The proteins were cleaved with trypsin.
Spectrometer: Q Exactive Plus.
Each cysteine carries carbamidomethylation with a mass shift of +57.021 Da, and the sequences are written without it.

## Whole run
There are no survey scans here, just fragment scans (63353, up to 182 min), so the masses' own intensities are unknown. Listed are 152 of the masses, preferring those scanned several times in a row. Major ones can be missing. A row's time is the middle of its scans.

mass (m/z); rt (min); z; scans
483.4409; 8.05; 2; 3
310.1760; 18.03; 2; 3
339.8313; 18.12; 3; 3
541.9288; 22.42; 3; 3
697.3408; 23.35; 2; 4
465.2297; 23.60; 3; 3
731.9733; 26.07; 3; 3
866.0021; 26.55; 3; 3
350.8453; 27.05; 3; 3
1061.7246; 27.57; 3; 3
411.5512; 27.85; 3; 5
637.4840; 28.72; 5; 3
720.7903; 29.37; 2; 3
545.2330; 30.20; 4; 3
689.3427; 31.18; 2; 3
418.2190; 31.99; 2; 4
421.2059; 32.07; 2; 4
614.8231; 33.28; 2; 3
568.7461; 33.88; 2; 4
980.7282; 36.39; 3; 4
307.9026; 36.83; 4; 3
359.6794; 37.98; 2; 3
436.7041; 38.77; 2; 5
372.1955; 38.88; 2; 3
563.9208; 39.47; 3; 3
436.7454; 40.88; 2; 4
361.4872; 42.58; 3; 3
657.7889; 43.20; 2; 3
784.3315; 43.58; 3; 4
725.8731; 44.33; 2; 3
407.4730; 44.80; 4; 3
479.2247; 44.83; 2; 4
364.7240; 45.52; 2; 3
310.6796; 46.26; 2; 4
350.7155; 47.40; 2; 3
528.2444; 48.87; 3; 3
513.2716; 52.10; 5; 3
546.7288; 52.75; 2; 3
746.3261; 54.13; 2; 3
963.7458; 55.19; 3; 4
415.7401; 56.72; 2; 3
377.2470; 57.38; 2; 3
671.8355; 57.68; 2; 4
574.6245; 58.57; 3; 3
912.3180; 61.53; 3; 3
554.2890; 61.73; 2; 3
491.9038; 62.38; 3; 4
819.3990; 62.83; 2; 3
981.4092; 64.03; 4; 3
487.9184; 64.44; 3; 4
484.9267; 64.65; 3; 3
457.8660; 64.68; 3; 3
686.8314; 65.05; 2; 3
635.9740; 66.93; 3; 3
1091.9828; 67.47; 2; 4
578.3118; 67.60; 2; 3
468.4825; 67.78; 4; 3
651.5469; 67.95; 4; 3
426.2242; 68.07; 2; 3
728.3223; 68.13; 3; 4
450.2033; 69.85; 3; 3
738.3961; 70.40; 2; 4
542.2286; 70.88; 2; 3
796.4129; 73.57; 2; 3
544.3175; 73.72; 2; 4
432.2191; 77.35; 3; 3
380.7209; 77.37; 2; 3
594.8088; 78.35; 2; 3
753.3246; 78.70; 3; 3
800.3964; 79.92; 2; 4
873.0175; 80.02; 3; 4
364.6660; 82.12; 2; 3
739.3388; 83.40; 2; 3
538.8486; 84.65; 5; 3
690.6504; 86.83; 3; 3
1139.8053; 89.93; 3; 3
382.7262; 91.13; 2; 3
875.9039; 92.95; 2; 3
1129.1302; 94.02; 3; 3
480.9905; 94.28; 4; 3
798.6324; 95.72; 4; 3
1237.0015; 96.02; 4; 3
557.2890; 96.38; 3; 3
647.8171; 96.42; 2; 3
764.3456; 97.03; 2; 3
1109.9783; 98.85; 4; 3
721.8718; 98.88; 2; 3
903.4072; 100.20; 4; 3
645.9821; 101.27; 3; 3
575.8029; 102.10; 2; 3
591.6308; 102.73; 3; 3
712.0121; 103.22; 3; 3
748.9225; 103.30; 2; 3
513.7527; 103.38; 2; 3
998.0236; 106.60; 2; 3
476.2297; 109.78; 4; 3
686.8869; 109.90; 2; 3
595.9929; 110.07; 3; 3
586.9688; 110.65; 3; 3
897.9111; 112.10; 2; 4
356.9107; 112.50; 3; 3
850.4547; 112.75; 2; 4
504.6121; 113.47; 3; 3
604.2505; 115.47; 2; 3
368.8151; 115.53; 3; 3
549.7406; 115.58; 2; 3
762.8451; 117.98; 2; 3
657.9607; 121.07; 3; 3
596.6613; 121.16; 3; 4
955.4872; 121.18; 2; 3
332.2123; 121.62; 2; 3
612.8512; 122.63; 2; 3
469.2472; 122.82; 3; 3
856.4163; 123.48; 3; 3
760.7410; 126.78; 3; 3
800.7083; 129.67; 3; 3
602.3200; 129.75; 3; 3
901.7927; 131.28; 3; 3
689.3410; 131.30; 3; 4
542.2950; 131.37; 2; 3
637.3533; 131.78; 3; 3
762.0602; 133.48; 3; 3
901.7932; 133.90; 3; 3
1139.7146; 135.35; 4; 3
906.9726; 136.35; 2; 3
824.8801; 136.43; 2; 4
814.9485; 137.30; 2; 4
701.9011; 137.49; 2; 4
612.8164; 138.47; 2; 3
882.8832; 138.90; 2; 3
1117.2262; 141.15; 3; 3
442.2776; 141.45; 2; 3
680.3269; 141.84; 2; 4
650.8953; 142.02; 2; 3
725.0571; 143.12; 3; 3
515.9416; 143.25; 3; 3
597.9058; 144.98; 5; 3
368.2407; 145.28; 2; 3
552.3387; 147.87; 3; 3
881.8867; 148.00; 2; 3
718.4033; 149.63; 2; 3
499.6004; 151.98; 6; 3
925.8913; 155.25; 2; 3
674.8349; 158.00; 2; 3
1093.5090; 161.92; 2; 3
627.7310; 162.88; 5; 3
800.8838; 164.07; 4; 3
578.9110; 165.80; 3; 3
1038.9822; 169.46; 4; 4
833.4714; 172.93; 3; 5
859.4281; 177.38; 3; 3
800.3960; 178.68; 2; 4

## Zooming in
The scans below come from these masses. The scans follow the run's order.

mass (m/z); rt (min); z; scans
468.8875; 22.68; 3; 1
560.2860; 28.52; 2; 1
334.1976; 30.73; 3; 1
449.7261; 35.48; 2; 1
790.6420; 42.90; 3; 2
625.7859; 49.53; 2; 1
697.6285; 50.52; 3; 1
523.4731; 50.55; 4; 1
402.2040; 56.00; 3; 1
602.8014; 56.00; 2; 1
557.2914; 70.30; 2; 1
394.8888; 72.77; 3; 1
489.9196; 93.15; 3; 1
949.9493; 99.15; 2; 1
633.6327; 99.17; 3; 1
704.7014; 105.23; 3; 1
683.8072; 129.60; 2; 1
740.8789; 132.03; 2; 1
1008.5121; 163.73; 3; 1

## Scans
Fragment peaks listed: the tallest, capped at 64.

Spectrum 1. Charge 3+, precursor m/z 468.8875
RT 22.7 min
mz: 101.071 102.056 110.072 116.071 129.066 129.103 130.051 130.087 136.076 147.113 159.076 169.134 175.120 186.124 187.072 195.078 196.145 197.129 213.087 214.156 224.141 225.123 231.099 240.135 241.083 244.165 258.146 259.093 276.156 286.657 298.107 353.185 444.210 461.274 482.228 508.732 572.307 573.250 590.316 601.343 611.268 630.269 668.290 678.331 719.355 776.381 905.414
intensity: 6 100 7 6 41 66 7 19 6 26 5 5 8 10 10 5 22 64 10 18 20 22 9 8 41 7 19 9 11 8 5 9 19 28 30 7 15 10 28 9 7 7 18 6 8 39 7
Matched peaks: 101.071 = a1+ | 102.056 = imm. E | 129.103 = y1-H2O+ | 130.087 = y1-NH3+ | 147.113 = y1+ | 159.076 = EG-CO internal | 186.124 = GK internal | 187.072 = EG internal | 214.156 = a2+ | 224.141 = b2-H2O+ | 225.123 = b2-NH3+ | 231.099 = EE-CO internal | 241.083 = EE-H2O internal | 258.146 = y2-H2O+ | 259.093 = EE internal | 276.156 = y2+ | 286.657 = y5-H2O++ | 353.185 = b3-H2O+ | 444.210 = y8-H2O++ | 461.274 = y4+ | 482.228 = b4-H2O+ | 508.732 = y9-H2O++ | 572.307 = y5-H2O+ | 573.250 = y10-H2O++ | 590.316 = y5+ | 611.268 = b5-H2O+ | 668.290 = b6-H2O+ | 719.355 = y6+ | 776.381 = y7+
Candidate sequences: {"QIEEEGEEGKEK": "almost certain, 99%"}

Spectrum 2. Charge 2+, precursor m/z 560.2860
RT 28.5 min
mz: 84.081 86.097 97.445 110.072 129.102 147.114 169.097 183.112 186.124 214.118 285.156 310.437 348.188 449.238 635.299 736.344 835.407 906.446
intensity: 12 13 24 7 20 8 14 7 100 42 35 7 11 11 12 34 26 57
Matched peaks: 84.081 = imm. K-NH3 | 129.102 = y1-H2O+ | 147.114 = y1+ | 186.124 = a2+ | 214.118 = b2+ | 285.156 = b3+ | 348.188 = y4+ | 449.238 = y5+ | 635.299 = y7+ | 736.344 = y8+ | 835.407 = y9+ | 906.446 = y10+
Candidate sequences: {"NVAVTGETGSGK": "almost certain, 99%"}

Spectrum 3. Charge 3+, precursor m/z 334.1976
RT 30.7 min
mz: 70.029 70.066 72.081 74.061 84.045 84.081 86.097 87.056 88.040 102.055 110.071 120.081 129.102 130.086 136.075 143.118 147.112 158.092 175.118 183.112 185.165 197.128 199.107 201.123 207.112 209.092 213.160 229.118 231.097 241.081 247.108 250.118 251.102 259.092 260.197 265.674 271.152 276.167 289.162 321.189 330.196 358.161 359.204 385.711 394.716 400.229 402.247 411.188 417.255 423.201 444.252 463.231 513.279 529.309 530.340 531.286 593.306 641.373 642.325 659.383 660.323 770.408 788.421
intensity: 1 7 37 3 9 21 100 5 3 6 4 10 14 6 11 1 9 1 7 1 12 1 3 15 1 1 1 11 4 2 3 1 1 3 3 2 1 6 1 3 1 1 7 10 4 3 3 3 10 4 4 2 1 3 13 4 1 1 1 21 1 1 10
Matched peaks: 72.081 = imm. V | 74.061 = y1++ | 84.045 = imm. E-H2O | 84.081 = imm. K-NH3 | 86.097 = imm. L/I | 87.056 = imm. N | 102.055 = imm. E | 129.102 = y1-H2O+ | 130.086 = y1-NH3+ | 147.112 = y1+ | 185.165 = a2+ | 201.123 = VE-CO internal | 213.160 = b2+ | 229.118 = VE internal | 231.097 = EE-CO internal | 241.081 = EE-H2O internal | 259.092 = EE internal | 265.674 = y4++ | 271.152 = NR internal | 321.189 = y5-H2O++ | 330.196 = y5++ | 358.161 = VEE internal | 385.711 = y6-H2O++ | 394.716 = y6++ | 400.229 = y3-NH3+ | 417.255 = y3+ | 444.252 = y7++ | 513.279 = EINR internal | 530.340 = y4+ | 641.373 = y5-H2O+ | 659.383 = y5+ | 770.408 = y6-H2O+ | 788.421 = y6+
Candidate sequences: {"IVEEINRK": "almost certain, 99%"}

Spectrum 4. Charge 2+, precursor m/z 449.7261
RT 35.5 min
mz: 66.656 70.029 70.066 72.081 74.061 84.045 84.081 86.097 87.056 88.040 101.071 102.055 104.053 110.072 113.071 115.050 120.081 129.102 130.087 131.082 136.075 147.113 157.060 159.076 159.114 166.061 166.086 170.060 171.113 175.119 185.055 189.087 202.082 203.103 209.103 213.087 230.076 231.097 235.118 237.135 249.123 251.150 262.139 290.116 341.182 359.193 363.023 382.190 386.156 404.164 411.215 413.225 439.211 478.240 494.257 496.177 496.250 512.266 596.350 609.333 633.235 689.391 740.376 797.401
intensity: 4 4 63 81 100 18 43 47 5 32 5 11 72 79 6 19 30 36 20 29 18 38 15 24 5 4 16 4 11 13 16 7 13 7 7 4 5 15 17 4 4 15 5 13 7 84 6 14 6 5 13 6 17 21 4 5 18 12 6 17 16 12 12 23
Matched peaks: 70.066 = imm. P | 74.061 = a1+ | 84.081 = imm. K-NH3 | 86.097 = imm. L/I | 88.040 = imm. D | 104.053 = imm. M | 110.072 = imm. H | 129.102 = y1-H2O+ | 130.087 = y1-NH3+ | 131.082 = a2+ | 147.113 = y1+ | 159.076 = b2+ | 213.087 = PD internal | 235.118 = HP internal | 251.150 = LH internal | 262.139 = y2+ | 290.116 = b3+ | 341.182 = y3-H2O+ | 359.193 = y3+ | 382.190 = MLH internal | 439.211 = GMLH internal | 478.240 = y4-H2O+ | 496.250 = y4+ | 609.333 = y5+ | 740.376 = y6+ | 797.401 = y7+
Candidate sequences: {"TGMLHPDK": "almost certain, 99%"}

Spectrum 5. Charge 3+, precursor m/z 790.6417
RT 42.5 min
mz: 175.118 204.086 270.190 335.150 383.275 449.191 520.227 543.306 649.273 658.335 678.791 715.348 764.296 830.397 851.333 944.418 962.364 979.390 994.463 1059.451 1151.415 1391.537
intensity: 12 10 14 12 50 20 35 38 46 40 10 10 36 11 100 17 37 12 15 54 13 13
Matched peaks: 175.118 = y1+ | 270.190 = b2+ | 335.150 = y2+ | 383.275 = b3+ | 449.191 = y3+ | 520.227 = y4+ | 543.306 = b4+ | 649.273 = y5+ | 658.335 = b5+ | 715.348 = b6+ | 764.296 = y6+ | 830.397 = b7+ | 851.333 = y7+ | 944.418 = b8+ | 962.364 = y8-NH3+ | 979.390 = y8+ | 1059.451 = b9+ | 1391.537 = b12+
Candidate sequences: {"RLLCN(deam)GDNDCGDQSDEANCR": "highly likely, 95%"}

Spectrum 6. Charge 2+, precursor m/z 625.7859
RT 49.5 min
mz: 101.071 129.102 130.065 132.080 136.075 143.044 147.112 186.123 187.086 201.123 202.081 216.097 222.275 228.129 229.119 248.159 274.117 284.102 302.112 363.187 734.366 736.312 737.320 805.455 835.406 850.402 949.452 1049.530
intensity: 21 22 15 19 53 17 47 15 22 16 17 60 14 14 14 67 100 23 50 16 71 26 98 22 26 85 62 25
Matched peaks: 129.102 = y1-H2O+ | 147.112 = y1+ | 216.097 = NT internal | 248.159 = y2+ | 274.117 = a2+ | 284.102 = b2-H2O+ | 302.112 = b2+ | 363.187 = y3+ | 734.366 = y7+ | 835.406 = y8+ | 949.452 = y9+
Candidate sequences: {"DWNTGTNVDTK": "almost certain, 99%"}

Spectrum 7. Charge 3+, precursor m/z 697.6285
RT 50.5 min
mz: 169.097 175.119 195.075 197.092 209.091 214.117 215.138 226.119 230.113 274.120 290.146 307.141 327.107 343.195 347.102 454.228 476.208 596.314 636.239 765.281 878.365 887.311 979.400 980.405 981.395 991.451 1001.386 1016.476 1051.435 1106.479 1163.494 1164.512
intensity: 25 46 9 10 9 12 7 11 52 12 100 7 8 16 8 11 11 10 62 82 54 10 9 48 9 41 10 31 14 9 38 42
Matched peaks: 175.119 = y1+ | 197.092 = b2-NH3+ | 214.117 = b2+ | 290.146 = y2+ | 307.141 = b5-H2O++ | 347.102 = CAD internal | 454.228 = b4-NH3+ | 476.208 = y4+ | 636.239 = y5+ | 765.281 = y6+ | 878.365 = y7+ | 991.451 = y8+ | 1106.479 = y9+ | 1163.494 = y10+
Candidate sequences: {"VNKECCHGDLLECADDR": "almost certain, 99%"}

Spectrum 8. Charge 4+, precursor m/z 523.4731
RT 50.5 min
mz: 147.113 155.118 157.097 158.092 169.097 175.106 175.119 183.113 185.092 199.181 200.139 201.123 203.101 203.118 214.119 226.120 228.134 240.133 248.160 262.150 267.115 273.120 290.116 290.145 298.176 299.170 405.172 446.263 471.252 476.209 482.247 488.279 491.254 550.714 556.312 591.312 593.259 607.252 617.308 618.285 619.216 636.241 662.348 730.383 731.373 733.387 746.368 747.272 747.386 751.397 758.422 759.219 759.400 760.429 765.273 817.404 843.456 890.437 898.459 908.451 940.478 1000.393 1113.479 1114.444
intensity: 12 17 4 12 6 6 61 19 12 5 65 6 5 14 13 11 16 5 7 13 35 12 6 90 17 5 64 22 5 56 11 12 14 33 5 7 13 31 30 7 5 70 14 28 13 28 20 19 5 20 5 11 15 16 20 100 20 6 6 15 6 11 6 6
Same neutral mass as scan 7, in a different charge state and at about the same time. Recurring here: scan 7's b2+, y1+, y2+, y4+, y5+ and y6+.
Matched peaks: 158.092 = y1-NH3+ | 175.119 = y1+ | 214.119 = b2+ | 273.120 = y2-NH3+ | 290.145 = y2+ | 405.172 = y3+ | 471.252 = b4+ | 476.209 = y4+ | 550.714 = b9++ | 607.252 = b10++ | 619.216 = y5-NH3+ | 636.241 = y5+ | 747.272 = y6-H2O+ | 765.273 = y6+
Candidate sequences: {"VNKECCHGDLLECADDR": "almost certain, 99%"}

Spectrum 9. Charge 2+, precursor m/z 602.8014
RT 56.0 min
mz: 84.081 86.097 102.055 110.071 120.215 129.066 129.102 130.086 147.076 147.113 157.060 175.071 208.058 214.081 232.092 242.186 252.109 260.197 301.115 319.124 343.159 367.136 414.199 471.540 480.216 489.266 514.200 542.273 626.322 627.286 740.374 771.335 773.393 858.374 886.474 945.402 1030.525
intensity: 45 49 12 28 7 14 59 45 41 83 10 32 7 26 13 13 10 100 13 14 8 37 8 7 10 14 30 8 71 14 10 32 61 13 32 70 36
Matched peaks: 84.081 = imm. K-NH3 | 86.097 = imm. L/I | 110.071 = imm. H | 129.102 = y1-H2O+ | 130.086 = y1-NH3+ | 147.076 = a2+ | 147.113 = y1+ | 157.060 = b2-H2O+ | 175.071 = b2+ | 214.081 = b3-H2O+ | 232.092 = b3+ | 242.186 = y2-H2O+ | 252.109 = HN internal | 260.197 = y2+ | 301.115 = b4-H2O+ | 319.124 = b4+ | 343.159 = NDI internal | 367.136 = HND internal | 414.199 = b5-H2O+ | 480.216 = HNDI internal | 489.266 = y4+ | 514.200 = FHND internal | 626.322 = y5+ | 773.393 = y6+ | 886.474 = y7+ | 945.402 = b9+ | 1030.525 = y9+
Candidate sequences: {"SSGSLFHNDIK": "almost certain, 99%"}

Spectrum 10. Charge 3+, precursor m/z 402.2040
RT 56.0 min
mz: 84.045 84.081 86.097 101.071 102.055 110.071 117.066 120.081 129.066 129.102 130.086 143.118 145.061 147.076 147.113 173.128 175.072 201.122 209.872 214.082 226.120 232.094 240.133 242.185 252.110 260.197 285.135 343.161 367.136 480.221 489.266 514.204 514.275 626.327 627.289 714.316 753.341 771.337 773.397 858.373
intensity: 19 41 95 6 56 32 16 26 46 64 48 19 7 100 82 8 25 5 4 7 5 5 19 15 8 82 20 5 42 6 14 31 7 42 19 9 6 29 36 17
The same neutral mass as scan 9, in a different charge state and at about the same time. Recurring here: scan 9's b2+, b3+, y1+, y2+, y4+, y5+ and y6+.
Matched peaks: 84.081 = imm. K-NH3 | 86.097 = imm. L/I | 110.071 = imm. H | 117.066 = SG-CO internal | 120.081 = imm. F | 129.102 = y1-H2O+ | 130.086 = y1-NH3+ | 145.061 = SG internal | 147.076 = a2+ | 147.113 = y1+ | 173.128 = SL-CO internal | 175.072 = b2+ | 201.122 = SL internal | 214.082 = b3-H2O+ | 232.094 = b3+ | 242.185 = y2-H2O+ | 252.110 = HN internal | 260.197 = y2+ | 285.135 = FH internal | 343.161 = NDI internal | 367.136 = HND internal | 480.221 = HNDI internal | 489.266 = y4+ | 514.204 = FHND internal | 626.327 = y5+ | 773.397 = y6+
Candidate sequences: {"SSGSLFHNDIK": "almost certain, 99%"}

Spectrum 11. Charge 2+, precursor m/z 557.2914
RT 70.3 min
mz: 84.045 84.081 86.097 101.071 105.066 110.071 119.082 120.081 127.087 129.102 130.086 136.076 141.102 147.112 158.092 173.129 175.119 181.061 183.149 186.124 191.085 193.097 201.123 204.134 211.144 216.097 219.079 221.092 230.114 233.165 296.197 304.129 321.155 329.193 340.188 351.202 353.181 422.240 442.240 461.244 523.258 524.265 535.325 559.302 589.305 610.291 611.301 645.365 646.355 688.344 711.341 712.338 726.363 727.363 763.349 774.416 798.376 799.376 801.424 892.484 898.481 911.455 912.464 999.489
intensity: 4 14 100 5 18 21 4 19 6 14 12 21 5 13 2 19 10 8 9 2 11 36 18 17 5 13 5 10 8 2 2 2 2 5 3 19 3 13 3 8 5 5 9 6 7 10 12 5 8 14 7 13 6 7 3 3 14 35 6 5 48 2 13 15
Matched peaks: 84.045 = imm. E-H2O | 86.097 = imm. L/I | 101.071 = imm. Q | 158.092 = y1-NH3+ | 175.119 = y1+ | 216.097 = b2+ | 329.193 = y3+ | 340.188 = PLE internal | 559.302 = y5+ | 688.344 = y6+ | 801.424 = y7+ | 898.481 = y8+
Candidate sequences: {"SQPLEMVGPR": "almost certain, 99%"}

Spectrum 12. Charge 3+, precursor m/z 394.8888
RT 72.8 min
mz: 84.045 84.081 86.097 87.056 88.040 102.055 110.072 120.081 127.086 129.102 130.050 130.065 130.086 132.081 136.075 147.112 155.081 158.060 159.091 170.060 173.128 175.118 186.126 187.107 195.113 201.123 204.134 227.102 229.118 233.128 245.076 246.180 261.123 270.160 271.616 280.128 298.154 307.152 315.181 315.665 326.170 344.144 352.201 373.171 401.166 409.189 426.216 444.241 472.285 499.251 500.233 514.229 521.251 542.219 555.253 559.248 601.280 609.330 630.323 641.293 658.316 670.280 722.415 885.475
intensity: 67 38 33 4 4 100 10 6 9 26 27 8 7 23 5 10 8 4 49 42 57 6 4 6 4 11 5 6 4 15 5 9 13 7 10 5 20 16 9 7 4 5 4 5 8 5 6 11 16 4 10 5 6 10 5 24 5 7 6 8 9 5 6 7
Matched peaks: 84.045 = imm. E-H2O | 84.081 = imm. K-NH3 | 86.097 = imm. L/I | 102.055 = imm. E | 110.072 = imm. H | 129.102 = y1-H2O+ | 130.086 = y1-NH3+ | 136.075 = imm. Y | 147.112 = y1+ | 173.128 = a2+ | 201.123 = b2+ | 246.180 = y2+ | 326.170 = PEV internal | 609.330 = y5+ | 722.415 = y6+ | 885.475 = y7+
Candidate sequences: {"SIPYIHPEVK": "almost certain, 99%"}

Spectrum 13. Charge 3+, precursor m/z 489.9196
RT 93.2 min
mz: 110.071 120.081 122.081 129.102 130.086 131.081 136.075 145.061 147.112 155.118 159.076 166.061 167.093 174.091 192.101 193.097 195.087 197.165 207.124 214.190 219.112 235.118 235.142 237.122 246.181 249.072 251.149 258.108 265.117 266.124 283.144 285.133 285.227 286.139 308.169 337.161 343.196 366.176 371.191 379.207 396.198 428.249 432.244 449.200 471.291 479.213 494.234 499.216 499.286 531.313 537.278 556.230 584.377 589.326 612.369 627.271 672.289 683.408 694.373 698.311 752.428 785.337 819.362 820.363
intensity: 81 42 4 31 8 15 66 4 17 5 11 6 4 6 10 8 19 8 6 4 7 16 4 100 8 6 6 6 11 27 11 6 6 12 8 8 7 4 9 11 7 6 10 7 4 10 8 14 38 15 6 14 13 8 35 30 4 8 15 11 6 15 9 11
Matched peaks: 110.071 = imm. H | 214.190 = a2+ | 249.072 = y2+ | 258.108 = ADA internal | 266.124 = AGH internal | 285.227 = a3+ | 308.169 = GHL internal | 337.161 = AAGH internal | 343.196 = ALAS internal | 366.176 = HLD internal | 371.191 = IADA internal | 379.207 = AGHL internal | 428.249 = b4+ | 471.291 = a5+ | 499.216 = y4+ | 499.286 = b5+ | 556.230 = y5+ | 584.377 = a6+ | 612.369 = b6+ | 627.271 = y6+ | 683.408 = b7+ | 698.311 = y7+ | 752.428 = b8-H2O+ | 785.337 = y8+
Candidate sequences: {"KIADALASAAGHLDD": "almost certain, 99%"}

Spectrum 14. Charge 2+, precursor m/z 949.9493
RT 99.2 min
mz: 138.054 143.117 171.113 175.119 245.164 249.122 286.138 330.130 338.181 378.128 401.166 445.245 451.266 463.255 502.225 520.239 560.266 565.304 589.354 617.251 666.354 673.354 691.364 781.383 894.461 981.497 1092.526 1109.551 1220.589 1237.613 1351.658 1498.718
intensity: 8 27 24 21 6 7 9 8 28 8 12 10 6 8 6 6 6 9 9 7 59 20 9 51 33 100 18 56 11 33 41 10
Matched peaks: 143.117 = a2+ | 171.113 = b2+ | 175.119 = y1+ | 286.138 = b3+ | 330.130 = VDD internal | 338.181 = y2+ | 378.128 = DDF internal | 401.166 = b4+ | 451.266 = y3+ | 565.304 = y4+ | 666.354 = y5+ | 781.383 = y6+ | 894.461 = y7+ | 981.497 = y8+ | 1092.526 = y9-NH3+ | 1109.551 = y9+ | 1220.589 = y10-NH3+ | 1237.613 = y10+ | 1351.658 = y11+ | 1498.718 = y12+
Candidate sequences: {"AVDDFNQQSLDTNLYR": "almost certain, 99%"}

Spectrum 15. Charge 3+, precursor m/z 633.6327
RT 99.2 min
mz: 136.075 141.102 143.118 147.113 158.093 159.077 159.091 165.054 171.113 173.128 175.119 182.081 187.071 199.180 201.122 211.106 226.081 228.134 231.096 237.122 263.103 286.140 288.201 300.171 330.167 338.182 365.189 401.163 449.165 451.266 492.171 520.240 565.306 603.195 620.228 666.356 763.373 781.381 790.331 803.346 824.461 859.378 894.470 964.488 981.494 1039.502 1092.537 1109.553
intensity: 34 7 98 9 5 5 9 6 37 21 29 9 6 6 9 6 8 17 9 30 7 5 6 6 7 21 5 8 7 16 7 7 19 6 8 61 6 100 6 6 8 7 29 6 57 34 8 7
The same neutral mass as scan 14, in a different charge state and at about the same time. Shared peaks include scan 14's y2+, y3+, y4+, y5+, y6+, y7+, y8+ and y9+.
Matched peaks: 136.075 = imm. Y | 143.118 = a2+ | 158.093 = y1-NH3+ | 171.113 = b2+ | 173.128 = SL-CO internal | 175.119 = y1+ | 201.122 = SL internal | 228.134 = NL internal | 263.103 = DF internal | 286.140 = b3+ | 330.167 = LDT internal | 338.182 = y2+ | 401.163 = b4+ | 451.266 = y3+ | 492.171 = DDFN internal | 565.306 = y4+ | 666.356 = y5+ | 763.373 = y6-H2O+ | 781.381 = y6+ | 790.331 = b7+ | 894.470 = y7+ | 981.494 = y8+ | 1092.537 = y9-NH3+ | 1109.553 = y9+
Candidate sequences: {"AVDDFNQQSLDTNLYR": "almost certain, 99%"}

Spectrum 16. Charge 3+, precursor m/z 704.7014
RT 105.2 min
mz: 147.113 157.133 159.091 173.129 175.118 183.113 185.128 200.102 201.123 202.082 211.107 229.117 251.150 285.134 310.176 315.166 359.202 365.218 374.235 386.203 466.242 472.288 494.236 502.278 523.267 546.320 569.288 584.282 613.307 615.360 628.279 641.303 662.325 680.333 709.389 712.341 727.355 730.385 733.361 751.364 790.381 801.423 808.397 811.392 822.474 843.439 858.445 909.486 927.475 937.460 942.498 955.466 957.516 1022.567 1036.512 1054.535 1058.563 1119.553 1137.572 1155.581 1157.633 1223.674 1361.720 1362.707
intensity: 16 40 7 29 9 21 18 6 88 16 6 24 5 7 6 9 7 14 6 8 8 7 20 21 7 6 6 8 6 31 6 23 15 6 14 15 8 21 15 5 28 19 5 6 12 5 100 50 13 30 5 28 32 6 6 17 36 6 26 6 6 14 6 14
Matched peaks: 147.113 = y1+ | 183.113 = y3++ | 201.123 = a2+ | 211.107 = b2-H2O+ | 229.117 = b2+ | 251.150 = LH internal | 285.134 = HF internal | 310.176 = b3-H2O+ | 315.166 = VTN internal | 365.218 = y3+ | 502.278 = y4+ | 569.288 = b11-H2O++ | 615.360 = y5+ | 662.325 = b6-H2O+ | 680.333 = b6+ | 730.385 = y6+ | 733.361 = b7-H2O+ | 751.364 = b7+ | 790.381 = b8-H2O+ | 801.423 = y7+ | 808.397 = b8+ | 858.445 = y8+ | 937.460 = b9-H2O+ | 942.498 = y18++ | 955.466 = b9+ | 957.516 = y9+ | 1036.512 = b10-H2O+ | 1054.535 = b10+ | 1058.563 = y10+ | 1137.572 = b11-H2O+ | 1155.581 = b11+ | 1157.633 = y11+ | 1361.720 = y13+
Candidate sequences: {"EVVTNHAGFVTVGADLHFAK": "almost certain, 99%"}

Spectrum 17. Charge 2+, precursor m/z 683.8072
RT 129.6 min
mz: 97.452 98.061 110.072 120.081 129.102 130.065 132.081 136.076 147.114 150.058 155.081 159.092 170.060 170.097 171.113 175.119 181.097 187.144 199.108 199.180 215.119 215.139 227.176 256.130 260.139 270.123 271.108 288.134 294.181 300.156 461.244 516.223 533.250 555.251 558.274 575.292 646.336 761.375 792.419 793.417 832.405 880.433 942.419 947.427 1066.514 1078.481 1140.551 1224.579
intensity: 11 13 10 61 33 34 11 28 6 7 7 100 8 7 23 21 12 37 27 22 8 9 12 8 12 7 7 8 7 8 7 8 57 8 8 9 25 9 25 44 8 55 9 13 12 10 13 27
Matched peaks: 129.102 = y1-H2O+ | 147.114 = y1+ | 159.092 = imm. W | 260.139 = a2+ | 270.123 = b2-H2O+ | 288.134 = b2+ | 461.244 = y3+ | 558.274 = y4-NH3+ | 575.292 = y4+ | 761.375 = y5+ | 832.405 = y6+ | 947.427 = y7+ | 1078.481 = y8+
Candidate sequences: {"WTMDAWNQWK picked at isotope +1": "almost certain, 99%"}

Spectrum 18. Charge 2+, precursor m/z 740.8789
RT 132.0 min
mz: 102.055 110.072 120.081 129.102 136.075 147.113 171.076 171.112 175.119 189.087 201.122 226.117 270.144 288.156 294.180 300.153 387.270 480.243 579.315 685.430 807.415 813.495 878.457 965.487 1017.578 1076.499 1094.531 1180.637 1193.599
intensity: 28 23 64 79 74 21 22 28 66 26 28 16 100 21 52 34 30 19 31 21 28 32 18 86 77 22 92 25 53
Matched peaks: 102.055 = imm. E | 120.081 = imm. F | 129.102 = y1-H2O+ | 147.113 = y1+ | 171.076 = b2-H2O+ | 171.112 = VA internal | 189.087 = b2+ | 270.144 = b3-H2O+ | 288.156 = b3+ | 294.180 = y2+ | 300.153 = ALD internal | 480.243 = y4+ | 579.315 = y5+ | 807.415 = y7+ | 878.457 = y8+ | 965.487 = y9+ | 1094.531 = y10+ | 1193.599 = y11+
Candidate sequences: {"TSVVESALDVADFK": "almost certain, 99%"}

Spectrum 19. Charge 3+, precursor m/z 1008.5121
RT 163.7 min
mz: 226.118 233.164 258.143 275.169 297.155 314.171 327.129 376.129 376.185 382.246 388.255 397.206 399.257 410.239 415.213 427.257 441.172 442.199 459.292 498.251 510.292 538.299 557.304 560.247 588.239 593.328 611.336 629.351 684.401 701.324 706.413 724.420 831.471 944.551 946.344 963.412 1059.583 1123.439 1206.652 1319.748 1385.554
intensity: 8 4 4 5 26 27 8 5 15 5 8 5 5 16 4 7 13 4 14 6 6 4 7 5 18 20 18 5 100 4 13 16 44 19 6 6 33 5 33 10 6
Matched peaks: 226.118 = PQ internal | 258.143 = y2-NH3+ | 275.169 = y2+ | 297.155 = PQA internal | 314.171 = b3+ | 327.129 = PND internal | 376.129 = QSC internal | 376.185 = LFD internal | 388.255 = y3+ | 399.257 = a4+ | 410.239 = PQAI internal | 427.257 = b4+ | 441.172 = PNDN internal | 459.292 = y4+ | 510.292 = b5-H2O+ | 538.299 = PQAIQ internal | 588.239 = PNDNF internal | 611.336 = b6-H2O+ | 629.351 = b6+ | 684.401 = y6+ | 701.324 = PNDNFL internal | 724.420 = b7-H2O+ | 831.471 = y7+ | 944.551 = y8+ | 1059.583 = y9+ | 1206.652 = y10+ | 1319.748 = y11+
Candidate sequences: {"LAELTTIQSCPNDNFLFDIFPQAIQK": "highly likely, 90%"}

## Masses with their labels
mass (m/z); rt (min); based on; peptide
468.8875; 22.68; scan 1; QIEEEGEEGKEK
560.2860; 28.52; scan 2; NVAVTGETGSGK
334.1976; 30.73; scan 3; IVEEINRK
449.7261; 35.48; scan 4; TGMLHPDK
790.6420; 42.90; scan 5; RLLCN(deam)GDNDCGDQSDEANCR
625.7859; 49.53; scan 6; DWNTGTNVDTK
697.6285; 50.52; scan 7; VNKECCHGDLLECADDR
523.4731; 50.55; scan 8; VNKECCHGDLLECADDR
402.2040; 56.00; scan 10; SSGSLFHNDIK
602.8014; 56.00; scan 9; SSGSLFHNDIK
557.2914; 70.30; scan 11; SQPLEMVGPR
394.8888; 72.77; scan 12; SIPYIHPEVK
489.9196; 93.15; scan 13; KIADALASAAGHLDD
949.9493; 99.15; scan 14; AVDDFNQQSLDTNLYR
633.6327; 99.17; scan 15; AVDDFNQQSLDTNLYR
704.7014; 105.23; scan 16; EVVTNHAGFVTVGADLHFAK
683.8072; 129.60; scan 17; WTMDAWNQWK picked at isotope +1
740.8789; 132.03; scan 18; TSVVESALDVADFK
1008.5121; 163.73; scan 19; LAELTTIQSCPNDNFLFDIFPQAIQK